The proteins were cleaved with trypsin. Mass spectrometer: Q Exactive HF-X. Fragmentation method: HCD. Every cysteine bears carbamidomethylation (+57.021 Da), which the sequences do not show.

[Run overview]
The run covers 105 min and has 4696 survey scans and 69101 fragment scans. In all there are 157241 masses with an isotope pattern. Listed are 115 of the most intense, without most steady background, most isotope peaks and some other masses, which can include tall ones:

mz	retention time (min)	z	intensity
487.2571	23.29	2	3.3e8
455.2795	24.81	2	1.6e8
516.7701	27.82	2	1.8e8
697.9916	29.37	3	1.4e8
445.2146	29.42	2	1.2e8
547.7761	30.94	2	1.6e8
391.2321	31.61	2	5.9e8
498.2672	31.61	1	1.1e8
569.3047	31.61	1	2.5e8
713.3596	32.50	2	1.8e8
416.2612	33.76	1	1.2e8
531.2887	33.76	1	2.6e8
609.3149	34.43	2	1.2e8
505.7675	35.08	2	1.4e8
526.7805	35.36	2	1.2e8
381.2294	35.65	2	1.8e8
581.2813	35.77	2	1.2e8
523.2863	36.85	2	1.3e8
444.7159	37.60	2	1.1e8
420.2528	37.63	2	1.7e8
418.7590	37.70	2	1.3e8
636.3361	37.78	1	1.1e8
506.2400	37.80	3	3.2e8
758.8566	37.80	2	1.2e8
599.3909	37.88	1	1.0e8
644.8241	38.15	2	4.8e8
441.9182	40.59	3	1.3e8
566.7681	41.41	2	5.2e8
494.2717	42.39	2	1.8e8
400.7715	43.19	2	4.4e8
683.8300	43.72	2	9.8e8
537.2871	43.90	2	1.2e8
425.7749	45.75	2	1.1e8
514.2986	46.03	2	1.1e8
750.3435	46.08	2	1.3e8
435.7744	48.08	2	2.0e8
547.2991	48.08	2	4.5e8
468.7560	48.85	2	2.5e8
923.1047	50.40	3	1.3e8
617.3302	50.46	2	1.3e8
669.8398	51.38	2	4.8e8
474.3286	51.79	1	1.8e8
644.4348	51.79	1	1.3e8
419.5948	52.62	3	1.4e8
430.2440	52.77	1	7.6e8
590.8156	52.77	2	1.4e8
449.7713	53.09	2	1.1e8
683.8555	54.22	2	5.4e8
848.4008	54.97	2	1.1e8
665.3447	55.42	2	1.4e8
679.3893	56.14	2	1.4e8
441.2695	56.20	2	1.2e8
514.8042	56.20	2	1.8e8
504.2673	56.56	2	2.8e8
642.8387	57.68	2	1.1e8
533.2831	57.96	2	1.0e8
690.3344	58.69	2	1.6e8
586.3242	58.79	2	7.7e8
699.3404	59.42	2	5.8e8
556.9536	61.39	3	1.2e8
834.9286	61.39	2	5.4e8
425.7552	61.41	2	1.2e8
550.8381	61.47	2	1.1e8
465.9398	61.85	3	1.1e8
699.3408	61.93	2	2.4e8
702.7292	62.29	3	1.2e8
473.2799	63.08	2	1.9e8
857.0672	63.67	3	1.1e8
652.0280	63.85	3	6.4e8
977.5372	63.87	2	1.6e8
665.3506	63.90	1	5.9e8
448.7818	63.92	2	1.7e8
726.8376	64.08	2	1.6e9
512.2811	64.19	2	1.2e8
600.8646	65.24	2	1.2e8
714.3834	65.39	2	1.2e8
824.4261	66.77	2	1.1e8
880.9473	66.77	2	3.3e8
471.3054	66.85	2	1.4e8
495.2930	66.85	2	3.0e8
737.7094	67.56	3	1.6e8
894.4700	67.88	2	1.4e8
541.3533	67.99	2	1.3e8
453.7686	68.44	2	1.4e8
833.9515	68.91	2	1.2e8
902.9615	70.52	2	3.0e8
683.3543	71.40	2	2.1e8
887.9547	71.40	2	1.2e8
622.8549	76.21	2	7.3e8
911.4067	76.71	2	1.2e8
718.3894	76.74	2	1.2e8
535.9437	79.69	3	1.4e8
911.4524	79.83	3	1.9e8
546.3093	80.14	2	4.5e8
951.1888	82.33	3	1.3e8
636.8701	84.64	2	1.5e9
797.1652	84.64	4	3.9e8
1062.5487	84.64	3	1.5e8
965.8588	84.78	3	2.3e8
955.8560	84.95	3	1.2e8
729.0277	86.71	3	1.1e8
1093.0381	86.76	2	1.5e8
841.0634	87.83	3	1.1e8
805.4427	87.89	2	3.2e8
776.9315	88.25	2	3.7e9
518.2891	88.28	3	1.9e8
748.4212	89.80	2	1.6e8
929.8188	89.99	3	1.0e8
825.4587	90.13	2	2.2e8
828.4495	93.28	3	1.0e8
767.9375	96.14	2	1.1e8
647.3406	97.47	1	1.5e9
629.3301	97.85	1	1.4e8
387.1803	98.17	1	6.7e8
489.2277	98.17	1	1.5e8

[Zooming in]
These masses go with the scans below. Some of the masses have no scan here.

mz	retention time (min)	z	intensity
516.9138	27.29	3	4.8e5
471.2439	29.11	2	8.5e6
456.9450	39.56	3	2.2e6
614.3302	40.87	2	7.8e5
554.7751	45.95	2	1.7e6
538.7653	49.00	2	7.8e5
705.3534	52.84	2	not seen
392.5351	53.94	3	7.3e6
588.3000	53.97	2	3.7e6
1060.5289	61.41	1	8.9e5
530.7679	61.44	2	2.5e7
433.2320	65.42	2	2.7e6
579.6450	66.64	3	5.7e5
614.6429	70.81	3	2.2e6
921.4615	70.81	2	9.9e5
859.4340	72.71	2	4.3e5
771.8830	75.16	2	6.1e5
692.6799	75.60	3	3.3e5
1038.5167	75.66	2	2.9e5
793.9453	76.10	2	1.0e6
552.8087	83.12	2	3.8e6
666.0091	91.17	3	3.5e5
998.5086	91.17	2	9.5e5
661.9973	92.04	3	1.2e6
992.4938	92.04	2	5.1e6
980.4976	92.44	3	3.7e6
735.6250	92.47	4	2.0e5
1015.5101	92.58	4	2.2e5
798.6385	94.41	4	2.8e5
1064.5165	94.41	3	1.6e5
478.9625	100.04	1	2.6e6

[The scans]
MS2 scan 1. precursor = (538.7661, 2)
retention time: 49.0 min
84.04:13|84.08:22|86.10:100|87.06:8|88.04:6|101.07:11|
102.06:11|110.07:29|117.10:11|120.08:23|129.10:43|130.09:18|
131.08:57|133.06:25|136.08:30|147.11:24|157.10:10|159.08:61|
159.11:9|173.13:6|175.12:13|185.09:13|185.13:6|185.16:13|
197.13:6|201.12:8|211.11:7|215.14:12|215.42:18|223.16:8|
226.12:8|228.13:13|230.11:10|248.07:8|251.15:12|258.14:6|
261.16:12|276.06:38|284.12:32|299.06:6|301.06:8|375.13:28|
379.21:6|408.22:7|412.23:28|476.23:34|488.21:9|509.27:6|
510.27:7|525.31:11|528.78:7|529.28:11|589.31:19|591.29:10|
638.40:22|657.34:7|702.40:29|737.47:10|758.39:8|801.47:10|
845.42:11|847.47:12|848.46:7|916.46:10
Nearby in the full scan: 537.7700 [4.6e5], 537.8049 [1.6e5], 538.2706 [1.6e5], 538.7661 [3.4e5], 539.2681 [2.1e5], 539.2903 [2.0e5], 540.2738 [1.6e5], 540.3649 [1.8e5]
Annotated peaks: y(1) = 175.12, y(4) = 476.23, y(5) = 589.31, y(6) = 702.40, y(7) = 801.47, b(2) = 276.06, b(3) = 375.13, b(4) = 488.21, y(4)-64 = 412.23, y(5)-64 = 525.31, y(6)-64 = 638.40, y(7)-64 = 737.47, a(1) = 88.04, a(2) = 248.07, immonium L/I = 86.10
Potential peptides:
* DCVLLPM(ox)GR [0.70]

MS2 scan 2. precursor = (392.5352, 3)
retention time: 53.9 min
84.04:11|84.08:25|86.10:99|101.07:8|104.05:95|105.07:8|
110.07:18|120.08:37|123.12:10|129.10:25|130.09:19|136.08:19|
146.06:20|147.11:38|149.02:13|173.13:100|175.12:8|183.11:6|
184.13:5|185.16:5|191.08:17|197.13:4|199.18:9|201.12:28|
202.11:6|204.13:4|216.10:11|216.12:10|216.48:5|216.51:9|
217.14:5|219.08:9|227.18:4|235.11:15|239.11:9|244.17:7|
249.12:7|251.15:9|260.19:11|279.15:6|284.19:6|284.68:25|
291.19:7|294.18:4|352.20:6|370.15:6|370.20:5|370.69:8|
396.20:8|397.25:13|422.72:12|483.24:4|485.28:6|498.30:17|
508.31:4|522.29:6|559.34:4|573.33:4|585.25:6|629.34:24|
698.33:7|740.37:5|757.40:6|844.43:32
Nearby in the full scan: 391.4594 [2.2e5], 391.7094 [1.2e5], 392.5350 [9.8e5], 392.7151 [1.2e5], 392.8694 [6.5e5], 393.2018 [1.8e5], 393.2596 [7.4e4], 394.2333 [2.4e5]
Annotated peaks: y(1) = 147.11, y(2) = 260.19, y(3) = 397.25, y(4) = 498.30, y(5) = 629.34, y(6) = 757.40, y(7) = 844.43, y(7)^2 = 422.72, b(2) = 219.08, y(1)-18 = 129.10, y(1)-17 = 130.09, y(6)-17 = 740.37, y(6)-18^2 = 370.20, y(6)-17^2 = 370.69, a(2) = 191.08, internal SL-28 = 173.13, internal SL-18 = 183.11, internal SL = 201.12, internal SQ = 216.10, internal TH = 239.11, internal HL = 251.15, internal THL = 352.20, internal MTH = 370.15, internal MTHL = 483.24, immonium Q-17 = 84.04, immonium K-17 = 84.08, immonium L/I = 86.10, immonium Q = 101.07, immonium M = 104.05, immonium H = 110.07
Potential peptides:
* MSLSQMTHLK [0.99]

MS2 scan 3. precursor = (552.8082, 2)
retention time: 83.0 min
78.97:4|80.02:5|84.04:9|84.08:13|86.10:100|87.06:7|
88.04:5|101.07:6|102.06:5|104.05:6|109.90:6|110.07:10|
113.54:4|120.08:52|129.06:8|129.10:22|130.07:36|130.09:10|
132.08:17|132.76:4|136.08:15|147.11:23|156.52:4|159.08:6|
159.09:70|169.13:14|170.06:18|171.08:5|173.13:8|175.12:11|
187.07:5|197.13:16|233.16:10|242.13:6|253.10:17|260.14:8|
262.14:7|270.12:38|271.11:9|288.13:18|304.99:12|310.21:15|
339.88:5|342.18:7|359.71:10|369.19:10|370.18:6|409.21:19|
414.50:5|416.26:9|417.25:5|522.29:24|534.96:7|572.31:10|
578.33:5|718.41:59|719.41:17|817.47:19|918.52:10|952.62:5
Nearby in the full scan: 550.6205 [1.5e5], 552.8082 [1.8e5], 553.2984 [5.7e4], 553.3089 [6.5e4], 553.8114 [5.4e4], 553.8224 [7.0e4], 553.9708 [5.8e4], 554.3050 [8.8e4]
Annotated peaks: y(1) = 147.11, y(2) = 262.14, y(3) = 409.21, y(4) = 522.29, y(6) = 718.41, y(6)^2 = 359.71, y(7) = 817.47, y(8) = 918.52, b(2) = 288.13, y(1)-18 = 129.10, y(1)-17 = 130.09, b(2)-18 = 270.12, b(3)-18 = 369.19, a(2) = 260.14, internal VP-28 = 169.13, internal VP = 197.13, internal PVL = 310.21, immonium K-17 = 84.08, immonium L/I = 86.10, immonium D = 88.04, immonium F = 120.08, immonium W = 159.09
Potential peptides:
* WTVPVLFDK [0.99]

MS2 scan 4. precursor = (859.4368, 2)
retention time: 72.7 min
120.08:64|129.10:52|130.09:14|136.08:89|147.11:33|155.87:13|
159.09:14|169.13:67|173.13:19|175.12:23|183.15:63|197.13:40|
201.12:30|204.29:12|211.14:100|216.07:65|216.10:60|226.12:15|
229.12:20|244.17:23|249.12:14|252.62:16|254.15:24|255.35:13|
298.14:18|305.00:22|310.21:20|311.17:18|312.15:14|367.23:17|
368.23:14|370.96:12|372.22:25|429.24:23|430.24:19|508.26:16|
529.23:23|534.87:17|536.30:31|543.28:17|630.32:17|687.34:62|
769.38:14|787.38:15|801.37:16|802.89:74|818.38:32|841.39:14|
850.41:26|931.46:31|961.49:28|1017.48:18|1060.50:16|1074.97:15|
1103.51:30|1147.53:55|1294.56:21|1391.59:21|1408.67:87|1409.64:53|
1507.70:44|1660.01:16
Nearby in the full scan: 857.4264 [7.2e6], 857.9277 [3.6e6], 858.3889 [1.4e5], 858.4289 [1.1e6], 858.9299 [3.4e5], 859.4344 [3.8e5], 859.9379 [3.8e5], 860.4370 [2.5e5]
Annotated peaks: none
Potential peptides: unassigned

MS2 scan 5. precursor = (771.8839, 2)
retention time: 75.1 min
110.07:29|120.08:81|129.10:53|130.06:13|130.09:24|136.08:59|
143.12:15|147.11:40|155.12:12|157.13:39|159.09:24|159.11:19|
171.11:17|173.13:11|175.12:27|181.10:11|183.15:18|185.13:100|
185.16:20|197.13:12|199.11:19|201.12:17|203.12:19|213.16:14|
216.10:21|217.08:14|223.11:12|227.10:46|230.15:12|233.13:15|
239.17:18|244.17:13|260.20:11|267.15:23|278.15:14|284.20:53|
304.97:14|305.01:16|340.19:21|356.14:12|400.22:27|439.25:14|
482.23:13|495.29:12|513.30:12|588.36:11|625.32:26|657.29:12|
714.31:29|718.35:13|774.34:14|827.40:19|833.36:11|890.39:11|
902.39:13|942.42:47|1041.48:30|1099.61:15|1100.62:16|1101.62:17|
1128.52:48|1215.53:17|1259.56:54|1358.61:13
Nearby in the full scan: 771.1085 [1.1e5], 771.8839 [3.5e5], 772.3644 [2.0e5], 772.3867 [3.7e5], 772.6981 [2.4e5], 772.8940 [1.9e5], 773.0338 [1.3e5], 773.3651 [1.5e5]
Annotated peaks: y(1) = 147.11, y(5) = 657.29, y(6) = 714.31, y(7) = 827.40, y(8) = 942.42, y(9) = 1041.48, y(10) = 1128.52, y(11) = 1259.56, y(12) = 1358.61, b(2) = 185.13, b(3) = 284.20, y(1)-18 = 129.10, y(1)-17 = 130.09, y(2)-64 = 230.15, a(2) = 157.13, immonium F = 120.08
Potential peptides:
* LAVMSVDLGSEFM(ox)K [0.99]

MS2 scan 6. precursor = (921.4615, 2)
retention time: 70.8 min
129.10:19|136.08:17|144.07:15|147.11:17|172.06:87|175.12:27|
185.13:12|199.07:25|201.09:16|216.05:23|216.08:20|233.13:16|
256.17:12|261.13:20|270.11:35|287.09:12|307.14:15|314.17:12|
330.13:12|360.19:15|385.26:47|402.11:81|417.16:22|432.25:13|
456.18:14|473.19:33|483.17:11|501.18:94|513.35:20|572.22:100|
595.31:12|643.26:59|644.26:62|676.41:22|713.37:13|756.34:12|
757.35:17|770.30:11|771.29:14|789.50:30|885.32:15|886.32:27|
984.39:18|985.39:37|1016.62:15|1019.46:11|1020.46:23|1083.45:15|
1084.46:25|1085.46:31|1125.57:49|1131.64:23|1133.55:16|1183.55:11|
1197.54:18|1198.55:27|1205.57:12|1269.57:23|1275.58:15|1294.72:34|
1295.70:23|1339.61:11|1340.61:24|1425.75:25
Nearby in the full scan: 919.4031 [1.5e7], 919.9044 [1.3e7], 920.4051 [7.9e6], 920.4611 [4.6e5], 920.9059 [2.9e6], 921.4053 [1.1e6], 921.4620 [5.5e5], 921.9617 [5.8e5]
Annotated peaks: y(1) = 175.12, y(3) = 385.26, y(4) = 513.35, y(5) = 676.41, y(6) = 789.50, y(8) = 1016.62, y(9) = 1131.64, y(10) = 1294.72, y(11) = 1425.75, y(11)^2 = 713.37, b(4) = 417.16, b(2)-18 = 199.07, b(3)-18 = 270.11, immonium Y = 136.08
Potential peptides:
* DTAEMYDNILYKPLR [0.99]

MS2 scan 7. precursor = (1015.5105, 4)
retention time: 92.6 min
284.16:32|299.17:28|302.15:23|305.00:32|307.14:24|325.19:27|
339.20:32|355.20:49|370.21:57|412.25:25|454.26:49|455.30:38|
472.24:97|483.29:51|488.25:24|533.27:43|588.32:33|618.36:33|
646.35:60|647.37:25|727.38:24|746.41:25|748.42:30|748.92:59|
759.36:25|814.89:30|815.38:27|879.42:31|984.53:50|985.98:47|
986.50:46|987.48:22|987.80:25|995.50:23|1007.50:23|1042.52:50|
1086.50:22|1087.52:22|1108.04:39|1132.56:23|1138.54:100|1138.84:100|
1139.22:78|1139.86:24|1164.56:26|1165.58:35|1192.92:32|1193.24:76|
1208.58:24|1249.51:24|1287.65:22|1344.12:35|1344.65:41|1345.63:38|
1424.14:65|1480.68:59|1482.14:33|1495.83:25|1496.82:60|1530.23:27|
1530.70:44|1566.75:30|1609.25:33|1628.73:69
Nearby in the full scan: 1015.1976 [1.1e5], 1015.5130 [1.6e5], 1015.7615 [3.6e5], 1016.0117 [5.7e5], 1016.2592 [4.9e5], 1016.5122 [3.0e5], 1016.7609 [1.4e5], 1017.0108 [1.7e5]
Annotated peaks: y(2) = 307.14, y(5) = 588.32, y(12) = 1208.58, y(13) = 1345.63, y(16) = 1628.73, y(16)^2 = 814.89, y(19)^2 = 985.98, y(20)^2 = 1042.52, y(21)^2 = 1108.04, y(22)^2 = 1164.56, y(25)^2 = 1344.12, y(26)^2 = 1424.14, y(27)^2 = 1480.68, y(27)^3 = 987.48, y(28)^2 = 1530.23, y(30)^2 = 1609.25, y(32)^3 = 1138.54, y(33)^3 = 1192.92, b(5) = 370.21, b(6) = 483.29, b(7) = 646.35, a(6) = 455.30, a(7) = 618.36, internal PVS = 284.16, internal LAGG = 299.17, internal NPL = 325.19, internal PVSA = 355.20, internal PVSAV = 454.26
Potential peptides:
* ALAGGLYPVSAVLCDDEIMLTIKPGEHGSTFGGNPLACK [0.90]

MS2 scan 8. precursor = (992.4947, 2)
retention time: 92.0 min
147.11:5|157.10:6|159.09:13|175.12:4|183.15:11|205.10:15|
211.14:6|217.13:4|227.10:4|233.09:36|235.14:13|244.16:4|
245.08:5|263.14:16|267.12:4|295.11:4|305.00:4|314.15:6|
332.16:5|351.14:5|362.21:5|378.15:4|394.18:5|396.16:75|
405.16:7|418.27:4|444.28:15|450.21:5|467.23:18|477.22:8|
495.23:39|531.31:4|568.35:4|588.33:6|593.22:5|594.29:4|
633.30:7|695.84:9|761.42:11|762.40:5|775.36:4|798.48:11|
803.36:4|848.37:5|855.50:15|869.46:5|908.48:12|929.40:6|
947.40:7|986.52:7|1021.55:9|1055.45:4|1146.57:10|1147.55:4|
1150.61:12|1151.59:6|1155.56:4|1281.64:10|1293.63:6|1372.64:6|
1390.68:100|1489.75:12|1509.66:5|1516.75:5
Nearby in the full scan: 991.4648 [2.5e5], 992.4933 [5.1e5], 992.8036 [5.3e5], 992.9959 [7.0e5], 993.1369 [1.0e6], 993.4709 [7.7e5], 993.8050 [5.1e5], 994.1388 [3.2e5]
Annotated peaks: y(1) = 147.11, y(4) = 444.28, y(5) = 531.31, y(6) = 588.33, y(8) = 798.48, y(9) = 855.50, y(10) = 986.52, y(11) = 1146.57, y(12) = 1293.63, y(13) = 1390.68, y(13)^2 = 695.84, y(14) = 1489.75, b(2) = 233.09, b(3) = 396.16, b(4) = 495.23, b(5) = 594.29, b(3)-18 = 378.15, b(4)-18 = 477.22, a(2) = 205.10, a(4) = 467.23, internal PL-28 = 183.15, internal PL = 211.14, internal YV-28 = 235.14, internal YV = 263.14, internal MY-28 = 267.12, internal MY = 295.11, internal YVV = 362.21, internal MYV = 394.18, internal PFC = 405.16, internal PFCMG = 593.22
Potential peptides:
* TMYVVPFCMGPLGSPLSK [0.99]

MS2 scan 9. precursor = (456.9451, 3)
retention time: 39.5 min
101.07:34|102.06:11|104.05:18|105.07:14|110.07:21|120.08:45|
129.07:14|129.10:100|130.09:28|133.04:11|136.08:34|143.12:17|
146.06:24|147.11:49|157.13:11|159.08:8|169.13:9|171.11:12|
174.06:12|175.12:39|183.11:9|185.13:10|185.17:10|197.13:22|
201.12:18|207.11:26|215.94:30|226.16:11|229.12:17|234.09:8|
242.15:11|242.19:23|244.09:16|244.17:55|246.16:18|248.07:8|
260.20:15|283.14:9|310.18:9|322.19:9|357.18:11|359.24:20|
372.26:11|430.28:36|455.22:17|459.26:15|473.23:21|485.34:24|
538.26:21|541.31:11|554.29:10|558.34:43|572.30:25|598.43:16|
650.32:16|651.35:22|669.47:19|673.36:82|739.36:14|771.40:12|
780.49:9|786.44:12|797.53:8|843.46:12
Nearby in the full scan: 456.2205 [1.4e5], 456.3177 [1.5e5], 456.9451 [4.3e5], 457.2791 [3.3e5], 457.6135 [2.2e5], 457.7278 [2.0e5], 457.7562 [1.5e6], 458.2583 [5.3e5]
Annotated peaks: y(1) = 147.11, y(2) = 244.17, y(3) = 372.26, y(4) = 485.34, y(5) = 598.43, y(6) = 669.47, y(7) = 797.53, b(4) = 473.23, b(5) = 572.30, b(7) = 771.40, y(1)-18 = 129.10, y(1)-17 = 130.09, y(2)-18 = 226.16, y(7)-17 = 780.49, b(4)-18 = 455.22, b(5)-18 = 554.29, immonium Q = 101.07
Potential peptides:
* KN(deam)QTVQAILKPK [0.75]
* KNQ(deam)TVQAILKPK [0.25]

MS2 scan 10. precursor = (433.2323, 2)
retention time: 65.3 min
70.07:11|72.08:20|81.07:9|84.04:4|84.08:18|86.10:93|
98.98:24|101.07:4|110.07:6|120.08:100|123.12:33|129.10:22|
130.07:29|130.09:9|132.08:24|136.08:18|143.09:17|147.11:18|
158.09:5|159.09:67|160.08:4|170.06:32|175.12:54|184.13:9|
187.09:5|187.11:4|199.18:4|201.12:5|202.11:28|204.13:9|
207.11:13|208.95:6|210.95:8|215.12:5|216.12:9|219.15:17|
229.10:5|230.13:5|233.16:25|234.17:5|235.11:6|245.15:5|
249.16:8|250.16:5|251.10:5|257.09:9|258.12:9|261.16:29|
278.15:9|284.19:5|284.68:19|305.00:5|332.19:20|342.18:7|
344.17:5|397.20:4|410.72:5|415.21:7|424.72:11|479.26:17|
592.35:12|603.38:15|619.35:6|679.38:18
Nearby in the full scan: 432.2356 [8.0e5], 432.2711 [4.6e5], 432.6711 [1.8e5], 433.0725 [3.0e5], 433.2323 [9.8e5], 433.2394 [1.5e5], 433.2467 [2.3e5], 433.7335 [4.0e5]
Annotated peaks: y(1) = 147.11, y(2) = 204.13, y(3) = 261.16, y(4) = 332.19, y(5) = 479.26, y(6) = 592.35, y(7) = 679.38, y(1)-18 = 129.10, y(1)-17 = 130.09, y(2)-17 = 187.11, parent-17^2 = 424.72, immonium K-17 = 84.08, immonium L/I = 86.10, immonium F = 120.08, immonium W = 159.09
Potential peptides:
* WSLFAGGK [0.99]

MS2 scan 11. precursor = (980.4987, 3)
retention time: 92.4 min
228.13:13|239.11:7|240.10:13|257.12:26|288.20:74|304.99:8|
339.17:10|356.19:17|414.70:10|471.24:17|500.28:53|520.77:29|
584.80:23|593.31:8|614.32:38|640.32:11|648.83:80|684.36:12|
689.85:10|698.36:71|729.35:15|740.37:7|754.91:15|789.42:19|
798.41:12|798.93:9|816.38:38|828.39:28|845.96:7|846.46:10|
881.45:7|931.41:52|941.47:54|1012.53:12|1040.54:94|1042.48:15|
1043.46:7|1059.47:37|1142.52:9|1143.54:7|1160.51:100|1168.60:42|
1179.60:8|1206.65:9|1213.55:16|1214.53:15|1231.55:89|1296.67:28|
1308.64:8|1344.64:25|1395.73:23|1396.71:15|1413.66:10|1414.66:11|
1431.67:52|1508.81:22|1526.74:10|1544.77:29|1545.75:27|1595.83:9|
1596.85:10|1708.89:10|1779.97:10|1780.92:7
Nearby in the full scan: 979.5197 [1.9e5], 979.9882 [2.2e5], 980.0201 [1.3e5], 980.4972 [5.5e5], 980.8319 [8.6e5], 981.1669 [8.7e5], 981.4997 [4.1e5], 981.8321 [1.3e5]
Annotated peaks: y(2) = 288.20, y(4) = 500.28, y(5) = 614.32, y(6) = 729.35, y(7) = 816.38, y(8) = 931.41, y(9) = 1059.47, y(10) = 1160.51, y(11) = 1231.55, y(12) = 1344.64, y(13) = 1431.67, y(14) = 1544.77, b(7) = 828.39, b(7)^2 = 414.70, b(8) = 941.47, b(8)^2 = 471.24, b(9) = 1040.54, b(9)^2 = 520.77, b(10) = 1168.60, b(10)^2 = 584.80, b(11) = 1296.67, b(11)^2 = 648.83, b(12) = 1395.73, b(12)^2 = 698.36, b(13) = 1508.81, b(13)^2 = 754.91, b(14) = 1595.83, b(16) = 1779.97, y(10)-18 = 1142.52, y(11)-18 = 1213.55, y(11)-17 = 1214.53, y(13)-18 = 1413.66, y(13)-17 = 1414.66, y(14)-18 = 1526.74, b(11)-17^2 = 640.32, b(12)-17^2 = 689.85, b(14)-18^2 = 789.42, b(15)-18^2 = 845.96, b(15)-17^2 = 846.46, internal VQ = 228.13, internal QQ = 257.12, internal VQQ = 356.19, b(14) 13C = 1596.85
Potential peptides:
* RPSETQELVQQVLSLATQDSDNPDLR [0.99]

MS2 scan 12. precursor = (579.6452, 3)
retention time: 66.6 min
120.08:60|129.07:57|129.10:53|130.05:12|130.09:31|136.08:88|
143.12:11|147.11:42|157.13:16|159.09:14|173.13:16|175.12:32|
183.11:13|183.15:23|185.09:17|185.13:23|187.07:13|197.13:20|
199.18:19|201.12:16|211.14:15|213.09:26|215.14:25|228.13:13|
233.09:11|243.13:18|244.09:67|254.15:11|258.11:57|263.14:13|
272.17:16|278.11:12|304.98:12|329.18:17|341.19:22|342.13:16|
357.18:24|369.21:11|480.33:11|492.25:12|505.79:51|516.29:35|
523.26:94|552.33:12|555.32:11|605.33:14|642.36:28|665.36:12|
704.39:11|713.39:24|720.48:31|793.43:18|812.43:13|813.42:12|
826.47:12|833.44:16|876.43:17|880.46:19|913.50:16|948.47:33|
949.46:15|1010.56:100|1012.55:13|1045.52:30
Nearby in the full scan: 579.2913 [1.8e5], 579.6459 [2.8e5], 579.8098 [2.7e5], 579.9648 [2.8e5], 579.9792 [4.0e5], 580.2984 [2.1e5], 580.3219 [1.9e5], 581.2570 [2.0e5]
Annotated peaks: y(1) = 147.11, y(3) = 341.19, y(5) = 555.32, y(6) = 642.36, y(7) = 713.39, y(8) = 826.47, y(9) = 913.50, y(10) = 1010.56, y(10)^2 = 505.79, b(2) = 129.07, b(3) = 258.11, y(1)-18 = 129.10, y(1)-17 = 130.09, internal LGG = 228.13, internal GGE = 244.09, internal ELGG = 357.18, internal PSLA = 369.21
Potential peptides:
* GAELGGEIPSLASTIHGK [0.99]
Likely co-fragmented peptide: IPDEVIDMVK (2+, m/z 579.81): b(2) = 211.14, y(4) = 492.25, y(7) = 833.44, y(8) = 948.47, y(9) = 1045.52

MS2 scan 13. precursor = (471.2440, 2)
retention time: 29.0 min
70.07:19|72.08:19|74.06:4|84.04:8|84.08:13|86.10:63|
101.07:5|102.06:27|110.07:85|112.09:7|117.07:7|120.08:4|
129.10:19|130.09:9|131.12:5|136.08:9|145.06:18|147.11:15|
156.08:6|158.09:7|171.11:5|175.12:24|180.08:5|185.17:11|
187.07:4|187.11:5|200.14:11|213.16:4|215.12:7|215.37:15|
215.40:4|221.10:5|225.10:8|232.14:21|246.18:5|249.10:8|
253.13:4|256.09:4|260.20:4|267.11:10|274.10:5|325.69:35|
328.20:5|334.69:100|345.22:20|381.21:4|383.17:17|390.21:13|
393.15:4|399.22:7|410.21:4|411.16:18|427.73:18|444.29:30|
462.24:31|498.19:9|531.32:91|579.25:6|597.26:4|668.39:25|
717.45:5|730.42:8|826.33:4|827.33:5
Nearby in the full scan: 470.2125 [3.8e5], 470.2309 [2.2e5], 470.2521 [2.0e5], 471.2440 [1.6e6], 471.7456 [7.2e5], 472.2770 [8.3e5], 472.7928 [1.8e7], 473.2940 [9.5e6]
Annotated peaks: y(1) = 175.12, y(2) = 232.14, y(3) = 345.22, y(4) = 444.29, y(5) = 531.32, y(6) = 668.39, y(6)^2 = 334.69, y(7)^2 = 399.22, y(8)^2 = 427.73, b(2) = 145.06, b(3) = 274.10, b(4) = 411.16, b(5) = 498.19, b(6) = 597.26, y(1)-17 = 158.09, y(2)-17 = 215.12, y(3)-17 = 328.20, y(6)-18^2 = 325.69, y(7)-18^2 = 390.21, b(3)-18 = 256.09, b(4)-18 = 393.15, b(6)-18 = 579.25, a(2) = 117.07, a(4) = 383.17, parent-18^2 = 462.24, internal IG = 171.11, internal VI-28 = 185.17, internal GE = 187.07, internal SV = 187.11, internal VI = 213.16, internal HS = 225.10, internal EH-18 = 249.10, internal EH = 267.11, immonium V = 72.08, immonium E-18 = 84.04, immonium L/I = 86.10, immonium E = 102.06, immonium H = 110.07, immonium R-17 = 112.09
Potential peptides:
* SGEHSVIGR [0.99]

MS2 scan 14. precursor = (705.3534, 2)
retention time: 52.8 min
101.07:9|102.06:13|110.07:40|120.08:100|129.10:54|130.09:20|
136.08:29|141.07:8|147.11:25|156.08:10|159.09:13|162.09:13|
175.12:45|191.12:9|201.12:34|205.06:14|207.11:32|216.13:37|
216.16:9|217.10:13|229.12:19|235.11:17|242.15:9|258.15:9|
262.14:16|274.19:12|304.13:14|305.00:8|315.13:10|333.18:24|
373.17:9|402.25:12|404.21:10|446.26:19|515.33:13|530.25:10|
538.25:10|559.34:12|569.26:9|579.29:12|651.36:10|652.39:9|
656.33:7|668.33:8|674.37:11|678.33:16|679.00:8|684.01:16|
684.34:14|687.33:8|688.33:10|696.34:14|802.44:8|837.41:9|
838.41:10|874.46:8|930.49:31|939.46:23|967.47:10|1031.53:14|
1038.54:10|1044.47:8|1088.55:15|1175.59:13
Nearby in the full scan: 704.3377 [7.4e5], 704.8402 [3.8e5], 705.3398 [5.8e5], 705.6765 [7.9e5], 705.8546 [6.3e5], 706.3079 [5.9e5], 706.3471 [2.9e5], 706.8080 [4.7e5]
Annotated peaks: y(1) = 147.11, y(2) = 262.14, y(3) = 333.18, y(4) = 446.26, y(5) = 559.34, y(6) = 674.37, y(7) = 802.44, y(9) = 930.49, y(10) = 1031.53, y(11) = 1088.55, y(12) = 1175.59, b(2) = 235.11, y(1)-18 = 129.10, y(1)-17 = 130.09, y(12)-18^2 = 579.29, b(2)-18 = 217.10, b(3)-18 = 304.13, a(2) = 207.11, parent-18^2 = 696.34, internal AQD = 315.13, immonium Q = 101.07, immonium F = 120.08
Potential peptides:
* FSSGTGAQDLLADK [0.99]

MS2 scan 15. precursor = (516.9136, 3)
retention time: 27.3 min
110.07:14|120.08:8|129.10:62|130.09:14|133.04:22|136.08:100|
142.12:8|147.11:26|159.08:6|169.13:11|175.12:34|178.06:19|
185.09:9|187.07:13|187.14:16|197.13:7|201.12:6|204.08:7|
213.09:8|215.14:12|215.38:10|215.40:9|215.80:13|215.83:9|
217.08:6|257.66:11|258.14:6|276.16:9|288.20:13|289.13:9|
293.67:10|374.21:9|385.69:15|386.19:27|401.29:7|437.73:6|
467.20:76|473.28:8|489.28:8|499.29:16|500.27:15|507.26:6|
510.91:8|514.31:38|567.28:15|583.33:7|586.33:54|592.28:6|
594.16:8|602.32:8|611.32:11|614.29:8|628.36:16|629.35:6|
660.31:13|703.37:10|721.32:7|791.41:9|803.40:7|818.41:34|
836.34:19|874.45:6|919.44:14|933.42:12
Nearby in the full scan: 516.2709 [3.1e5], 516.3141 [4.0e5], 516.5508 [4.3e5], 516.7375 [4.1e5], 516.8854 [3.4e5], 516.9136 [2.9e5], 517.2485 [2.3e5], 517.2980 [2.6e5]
Annotated peaks: y(1) = 175.12, y(5) = 489.28, y(6) = 586.33, y(6)^2 = 293.67, y(8) = 874.45, y(8)^2 = 437.73, y(10)^2 = 567.28, y(12)^2 = 660.31, b(2)-17 = 213.09, parent-18^3 = 510.91, immonium C(cam) = 133.04
Potential peptides:
* QTGECVCKPGVTGR [0.90]

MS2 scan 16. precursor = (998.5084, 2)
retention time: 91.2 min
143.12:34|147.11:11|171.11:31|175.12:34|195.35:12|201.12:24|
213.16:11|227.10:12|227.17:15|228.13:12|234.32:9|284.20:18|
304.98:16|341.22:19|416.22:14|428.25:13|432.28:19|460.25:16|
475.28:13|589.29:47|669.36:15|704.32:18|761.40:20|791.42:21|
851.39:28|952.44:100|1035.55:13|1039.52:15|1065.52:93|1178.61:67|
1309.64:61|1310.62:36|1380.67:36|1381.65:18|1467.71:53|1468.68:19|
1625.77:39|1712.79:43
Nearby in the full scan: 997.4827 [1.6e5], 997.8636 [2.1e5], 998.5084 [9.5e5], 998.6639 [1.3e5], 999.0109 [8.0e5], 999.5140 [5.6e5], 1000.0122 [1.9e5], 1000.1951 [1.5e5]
Annotated peaks: y(1) = 175.12, y(4) = 460.25, y(5) = 589.29, y(6) = 704.32, y(7) = 851.39, y(8) = 952.44, y(9) = 1065.52, y(10) = 1178.61, y(11) = 1309.64, y(12) = 1380.67, y(13) = 1467.71, y(15) = 1625.77, b(2) = 171.11, b(3) = 284.20, b(5) = 428.25, b(8)-18 = 669.36, a(2) = 143.12, internal LS = 201.12, internal IL = 227.17
Potential peptides:
* GILSGTSAMLLTFDEGEVR [0.99]

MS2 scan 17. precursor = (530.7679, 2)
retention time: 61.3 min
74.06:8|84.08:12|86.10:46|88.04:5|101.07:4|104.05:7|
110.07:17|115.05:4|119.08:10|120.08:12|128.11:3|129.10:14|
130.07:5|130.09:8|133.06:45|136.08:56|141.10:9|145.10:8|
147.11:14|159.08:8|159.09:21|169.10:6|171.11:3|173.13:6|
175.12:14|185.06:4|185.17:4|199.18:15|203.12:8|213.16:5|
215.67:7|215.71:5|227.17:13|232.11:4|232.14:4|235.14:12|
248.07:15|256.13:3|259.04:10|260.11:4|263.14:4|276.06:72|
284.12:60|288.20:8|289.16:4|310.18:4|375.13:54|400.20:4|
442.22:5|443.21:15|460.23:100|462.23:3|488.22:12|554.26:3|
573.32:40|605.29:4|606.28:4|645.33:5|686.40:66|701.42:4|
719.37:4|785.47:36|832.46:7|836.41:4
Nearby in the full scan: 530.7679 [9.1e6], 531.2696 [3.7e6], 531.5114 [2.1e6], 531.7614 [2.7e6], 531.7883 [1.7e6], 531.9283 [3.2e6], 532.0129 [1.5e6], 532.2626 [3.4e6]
Annotated peaks: y(1) = 175.12, y(2) = 232.14, y(4) = 460.23, y(5) = 573.32, y(6) = 686.40, y(7) = 785.47, b(2) = 276.06, b(3) = 375.13, b(4) = 488.22, y(4)-18 = 442.22, y(4)-17 = 443.21, a(1) = 88.04, a(2) = 248.07, internal VL-28 = 185.17, internal LL-28 = 199.18, internal VL = 213.16, internal LL = 227.17, internal CV-28 = 232.11, internal CV = 260.11, immonium L/I = 86.10, immonium M = 104.05
Potential peptides:
* DCVLLPMGR [0.99]

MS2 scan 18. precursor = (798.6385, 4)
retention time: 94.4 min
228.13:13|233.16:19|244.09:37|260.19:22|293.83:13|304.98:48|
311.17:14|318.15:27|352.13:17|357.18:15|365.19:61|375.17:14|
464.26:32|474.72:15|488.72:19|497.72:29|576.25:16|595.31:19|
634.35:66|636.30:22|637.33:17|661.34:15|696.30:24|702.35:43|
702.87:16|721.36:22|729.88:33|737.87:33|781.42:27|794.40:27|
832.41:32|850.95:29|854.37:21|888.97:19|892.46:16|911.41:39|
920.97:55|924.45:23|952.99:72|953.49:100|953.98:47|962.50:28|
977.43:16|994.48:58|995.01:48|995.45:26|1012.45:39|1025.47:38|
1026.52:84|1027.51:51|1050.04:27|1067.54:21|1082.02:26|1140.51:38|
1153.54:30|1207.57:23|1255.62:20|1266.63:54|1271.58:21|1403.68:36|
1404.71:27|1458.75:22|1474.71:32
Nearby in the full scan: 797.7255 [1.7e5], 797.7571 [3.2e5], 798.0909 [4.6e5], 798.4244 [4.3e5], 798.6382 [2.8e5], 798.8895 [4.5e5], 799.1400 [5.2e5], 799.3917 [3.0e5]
Annotated peaks: y(2) = 260.19, y(5) = 634.35, y(6) = 781.42, y(8) = 1025.47, y(9) = 1153.54, y(10) = 1266.63, y(11) = 1403.68, y(11)^2 = 702.35, y(12) = 1474.71, y(12)^2 = 737.87, y(13)^2 = 794.40, y(14)^2 = 850.95, y(16)^2 = 952.99, y(17)^2 = 1026.52, b(2) = 228.13, b(3) = 365.19, b(4) = 464.26, b(6) = 636.30, b(7) = 854.37, b(8) = 911.41, b(9) = 1012.45, b(10) = 1140.51, y(7)-18 = 892.46, y(18)-17^2 = 1082.02, b(9)-18^2 = 497.72, internal QD = 244.09, internal GM(ox)L = 318.15, internal FGM(ox) = 352.13, internal PNY = 375.17, y(16)^2 13C = 953.49
Potential peptides:
* LNHVGDW(diox)GTQFGM(ox)LIAHLQDEFPNYLK [0.90]

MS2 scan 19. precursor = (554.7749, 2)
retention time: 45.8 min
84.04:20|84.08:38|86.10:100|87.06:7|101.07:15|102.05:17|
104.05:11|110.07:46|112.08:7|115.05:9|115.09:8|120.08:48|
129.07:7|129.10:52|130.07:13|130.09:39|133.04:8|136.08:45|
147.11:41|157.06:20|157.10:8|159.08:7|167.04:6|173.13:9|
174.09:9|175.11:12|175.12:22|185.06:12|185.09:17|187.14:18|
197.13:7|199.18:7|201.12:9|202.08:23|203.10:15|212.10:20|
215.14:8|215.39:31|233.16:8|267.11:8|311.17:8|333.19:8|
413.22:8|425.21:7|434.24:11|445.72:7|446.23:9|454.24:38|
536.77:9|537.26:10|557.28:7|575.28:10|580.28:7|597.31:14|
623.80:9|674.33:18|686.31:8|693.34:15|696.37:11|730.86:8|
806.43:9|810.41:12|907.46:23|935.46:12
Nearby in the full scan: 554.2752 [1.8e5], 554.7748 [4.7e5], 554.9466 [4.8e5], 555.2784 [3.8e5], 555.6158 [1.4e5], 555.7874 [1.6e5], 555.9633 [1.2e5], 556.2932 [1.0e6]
Annotated peaks: y(1) = 147.11, y(2) = 333.19, y(3) = 434.24, y(4) = 597.31, y(5) = 696.37, y(6) = 810.41, y(7) = 907.46, y(7)^2 = 454.24, b(2) = 202.08, y(1)-18 = 129.10, y(1)-17 = 130.09, y(7)-17^2 = 445.72, b(2)-17 = 185.06, a(2) = 174.09, internal PNV = 311.17, internal PNVYT = 575.28, immonium K-17 = 84.08, immonium N = 87.06, immonium Y = 136.08
Potential peptides:
* SNPNVYTWK [0.99]

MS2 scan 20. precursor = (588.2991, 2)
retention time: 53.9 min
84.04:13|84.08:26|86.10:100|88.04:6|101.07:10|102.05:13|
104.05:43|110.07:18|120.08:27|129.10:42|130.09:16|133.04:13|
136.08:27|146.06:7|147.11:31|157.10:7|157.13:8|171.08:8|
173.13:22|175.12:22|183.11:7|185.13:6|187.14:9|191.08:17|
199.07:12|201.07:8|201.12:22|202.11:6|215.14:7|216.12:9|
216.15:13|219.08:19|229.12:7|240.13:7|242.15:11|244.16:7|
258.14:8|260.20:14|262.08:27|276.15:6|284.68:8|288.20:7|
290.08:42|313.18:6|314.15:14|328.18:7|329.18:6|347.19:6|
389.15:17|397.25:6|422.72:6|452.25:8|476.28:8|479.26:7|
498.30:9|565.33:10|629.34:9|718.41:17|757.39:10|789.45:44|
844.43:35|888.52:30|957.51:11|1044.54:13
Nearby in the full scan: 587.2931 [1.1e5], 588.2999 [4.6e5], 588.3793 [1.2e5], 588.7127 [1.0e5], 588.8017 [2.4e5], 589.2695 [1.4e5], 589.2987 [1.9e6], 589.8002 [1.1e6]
Same neutral mass as scan 2, in a different charge state and at about the same time. Shared peaks include that scan's y(1), y(2), y(3), y(4), y(5), y(6), y(7) and y(7)^2.
Annotated peaks: y(1) = 147.11, y(2) = 260.20, y(3) = 397.25, y(4) = 498.30, y(5) = 629.34, y(6) = 757.39, y(7) = 844.43, y(7)^2 = 422.72, y(8) = 957.51, y(8)^2 = 479.26, y(9) = 1044.54, b(2) = 219.08, y(1)-18 = 129.10, y(1)-17 = 130.09, b(2)-18 = 201.07, b(3)-18 = 314.15, a(2) = 191.08, internal LSQ = 329.18, immonium Q-17 = 84.04, immonium K-17 = 84.08, immonium L/I = 86.10, immonium Q = 101.07, immonium M = 104.05, immonium H = 110.07
Potential peptides:
* MSLSQMTHLK [0.99]

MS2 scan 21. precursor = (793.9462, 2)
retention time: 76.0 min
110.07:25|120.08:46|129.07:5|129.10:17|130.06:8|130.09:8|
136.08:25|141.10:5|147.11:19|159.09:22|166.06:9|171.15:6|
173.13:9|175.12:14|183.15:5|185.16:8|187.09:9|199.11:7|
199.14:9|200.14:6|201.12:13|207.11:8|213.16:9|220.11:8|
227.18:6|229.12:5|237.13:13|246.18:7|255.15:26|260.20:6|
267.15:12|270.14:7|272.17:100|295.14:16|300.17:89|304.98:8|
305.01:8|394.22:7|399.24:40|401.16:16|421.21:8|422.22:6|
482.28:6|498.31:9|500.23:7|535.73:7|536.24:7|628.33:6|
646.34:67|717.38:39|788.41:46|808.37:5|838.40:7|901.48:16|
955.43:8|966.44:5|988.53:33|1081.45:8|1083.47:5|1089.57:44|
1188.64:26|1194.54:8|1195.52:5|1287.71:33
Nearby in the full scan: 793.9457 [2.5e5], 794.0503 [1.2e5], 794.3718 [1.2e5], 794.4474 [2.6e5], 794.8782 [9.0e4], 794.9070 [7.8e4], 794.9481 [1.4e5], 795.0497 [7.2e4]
Annotated peaks: y(1) = 147.11, y(2) = 246.18, y(6) = 646.34, y(7) = 717.38, y(8) = 788.41, y(10) = 988.53, y(11) = 1089.57, y(12) = 1188.64, y(13) = 1287.71, b(2) = 300.17, b(3) = 399.24, b(4) = 498.31, y(1)-18 = 129.10, y(1)-17 = 130.09, y(6)-18 = 628.33, a(2) = 272.17, internal VV-28 = 171.15, internal VT-28 = 173.13, internal IV-28 = 185.16, internal PT = 199.11, internal VV = 199.14, internal VT = 201.12, internal IV = 213.16, internal APT = 270.14, internal PTSD = 401.16, immonium W = 159.09
Potential peptides:
* WIVVTSIAAPTSDVK [0.99]

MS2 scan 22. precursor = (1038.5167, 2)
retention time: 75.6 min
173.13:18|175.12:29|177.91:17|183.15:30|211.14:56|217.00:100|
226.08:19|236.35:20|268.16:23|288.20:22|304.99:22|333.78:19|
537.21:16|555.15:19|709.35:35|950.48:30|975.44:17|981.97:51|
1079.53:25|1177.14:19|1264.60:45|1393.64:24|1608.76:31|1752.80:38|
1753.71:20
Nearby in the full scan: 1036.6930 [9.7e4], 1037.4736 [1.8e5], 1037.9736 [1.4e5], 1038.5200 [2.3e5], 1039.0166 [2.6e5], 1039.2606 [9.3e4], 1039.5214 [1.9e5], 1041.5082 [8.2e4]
Annotated peaks: y(1) = 175.12, y(2) = 288.20, y(5) = 709.35, y(7) = 950.48, y(8) = 1079.53, y(10) = 1264.60, y(11) = 1393.64, y(13) = 1608.76, y(15) = 1752.80, y(17)^2 = 981.97, b(2) = 211.14, a(2) = 183.15, internal PLG = 268.16
Potential peptides:
* LPLGSSQENAEQLYEELR [0.99]

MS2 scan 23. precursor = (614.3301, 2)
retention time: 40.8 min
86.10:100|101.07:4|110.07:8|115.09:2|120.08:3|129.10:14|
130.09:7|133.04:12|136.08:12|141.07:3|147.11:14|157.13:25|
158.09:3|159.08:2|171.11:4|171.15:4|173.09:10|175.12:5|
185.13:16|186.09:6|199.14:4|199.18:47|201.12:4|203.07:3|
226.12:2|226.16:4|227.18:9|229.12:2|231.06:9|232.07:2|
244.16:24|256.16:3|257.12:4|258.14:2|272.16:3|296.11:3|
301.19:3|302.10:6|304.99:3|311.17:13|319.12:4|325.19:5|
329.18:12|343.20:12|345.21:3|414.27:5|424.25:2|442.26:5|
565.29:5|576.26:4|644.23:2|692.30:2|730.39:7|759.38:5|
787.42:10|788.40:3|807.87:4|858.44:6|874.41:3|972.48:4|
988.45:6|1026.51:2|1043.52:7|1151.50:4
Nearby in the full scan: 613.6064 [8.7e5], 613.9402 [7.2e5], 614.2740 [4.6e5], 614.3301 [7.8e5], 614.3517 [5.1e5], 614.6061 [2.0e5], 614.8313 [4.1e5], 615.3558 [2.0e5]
Annotated peaks: y(1) = 147.11, y(6) = 730.39, y(7) = 787.42, y(8) = 858.44, y(9) = 972.48, y(10) = 1043.52, b(2) = 185.13, b(3) = 256.16, y(1)-18 = 129.10, y(1)-17 = 130.09, y(10)-17 = 1026.51, a(2) = 157.13, internal AGP = 226.12, internal ANA = 257.12, immonium L/I = 86.10, immonium Q = 101.07
Potential peptides:
* AIANAGPQMQVK [0.99]

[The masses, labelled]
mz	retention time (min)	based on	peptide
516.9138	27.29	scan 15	QTGECVCKPGVTGR
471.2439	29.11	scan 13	SGEHSVIGR
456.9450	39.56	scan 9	KN(deam)QTVQAILKPK (site uncertain)
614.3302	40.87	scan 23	AIANAGPQMQVK
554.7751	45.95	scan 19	SNPNVYTWK
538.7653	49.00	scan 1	DCVLLPM(ox)GR (uncertain)
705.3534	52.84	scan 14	FSSGTGAQDLLADK
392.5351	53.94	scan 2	MSLSQMTHLK
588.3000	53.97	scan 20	MSLSQMTHLK
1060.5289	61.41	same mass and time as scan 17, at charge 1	DCVLLPMGR
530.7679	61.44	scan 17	DCVLLPMGR
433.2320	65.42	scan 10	WSLFAGGK
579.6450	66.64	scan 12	GAELGGEIPSLASTIHGK
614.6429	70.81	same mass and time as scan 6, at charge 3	DTAEMYDNILYKPLR
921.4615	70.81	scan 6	DTAEMYDNILYKPLR
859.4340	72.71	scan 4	unlabelled
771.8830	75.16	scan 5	LAVMSVDLGSEFM(ox)K
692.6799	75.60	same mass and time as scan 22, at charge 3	LPLGSSQENAEQLYEELR
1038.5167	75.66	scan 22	LPLGSSQENAEQLYEELR
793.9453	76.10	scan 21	WIVVTSIAAPTSDVK
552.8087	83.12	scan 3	WTVPVLFDK
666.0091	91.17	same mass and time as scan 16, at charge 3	GILSGTSAMLLTFDEGEVR
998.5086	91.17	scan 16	GILSGTSAMLLTFDEGEVR
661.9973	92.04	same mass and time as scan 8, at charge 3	TMYVVPFCMGPLGSPLSK
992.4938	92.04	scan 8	TMYVVPFCMGPLGSPLSK
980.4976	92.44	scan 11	RPSETQELVQQVLSLATQDSDNPDLR
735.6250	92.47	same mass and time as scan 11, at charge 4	RPSETQELVQQVLSLATQDSDNPDLR
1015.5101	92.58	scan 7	ALAGGLYPVSAVLCDDEIMLTIKPGEHGSTFGGNPLACK
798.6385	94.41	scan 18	LNHVGDW(diox)GTQFGM(ox)LIAHLQDEFPNYLK
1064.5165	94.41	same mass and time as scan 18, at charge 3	LNHVGDW(diox)GTQFGM(ox)LIAHLQDEFPNYLK
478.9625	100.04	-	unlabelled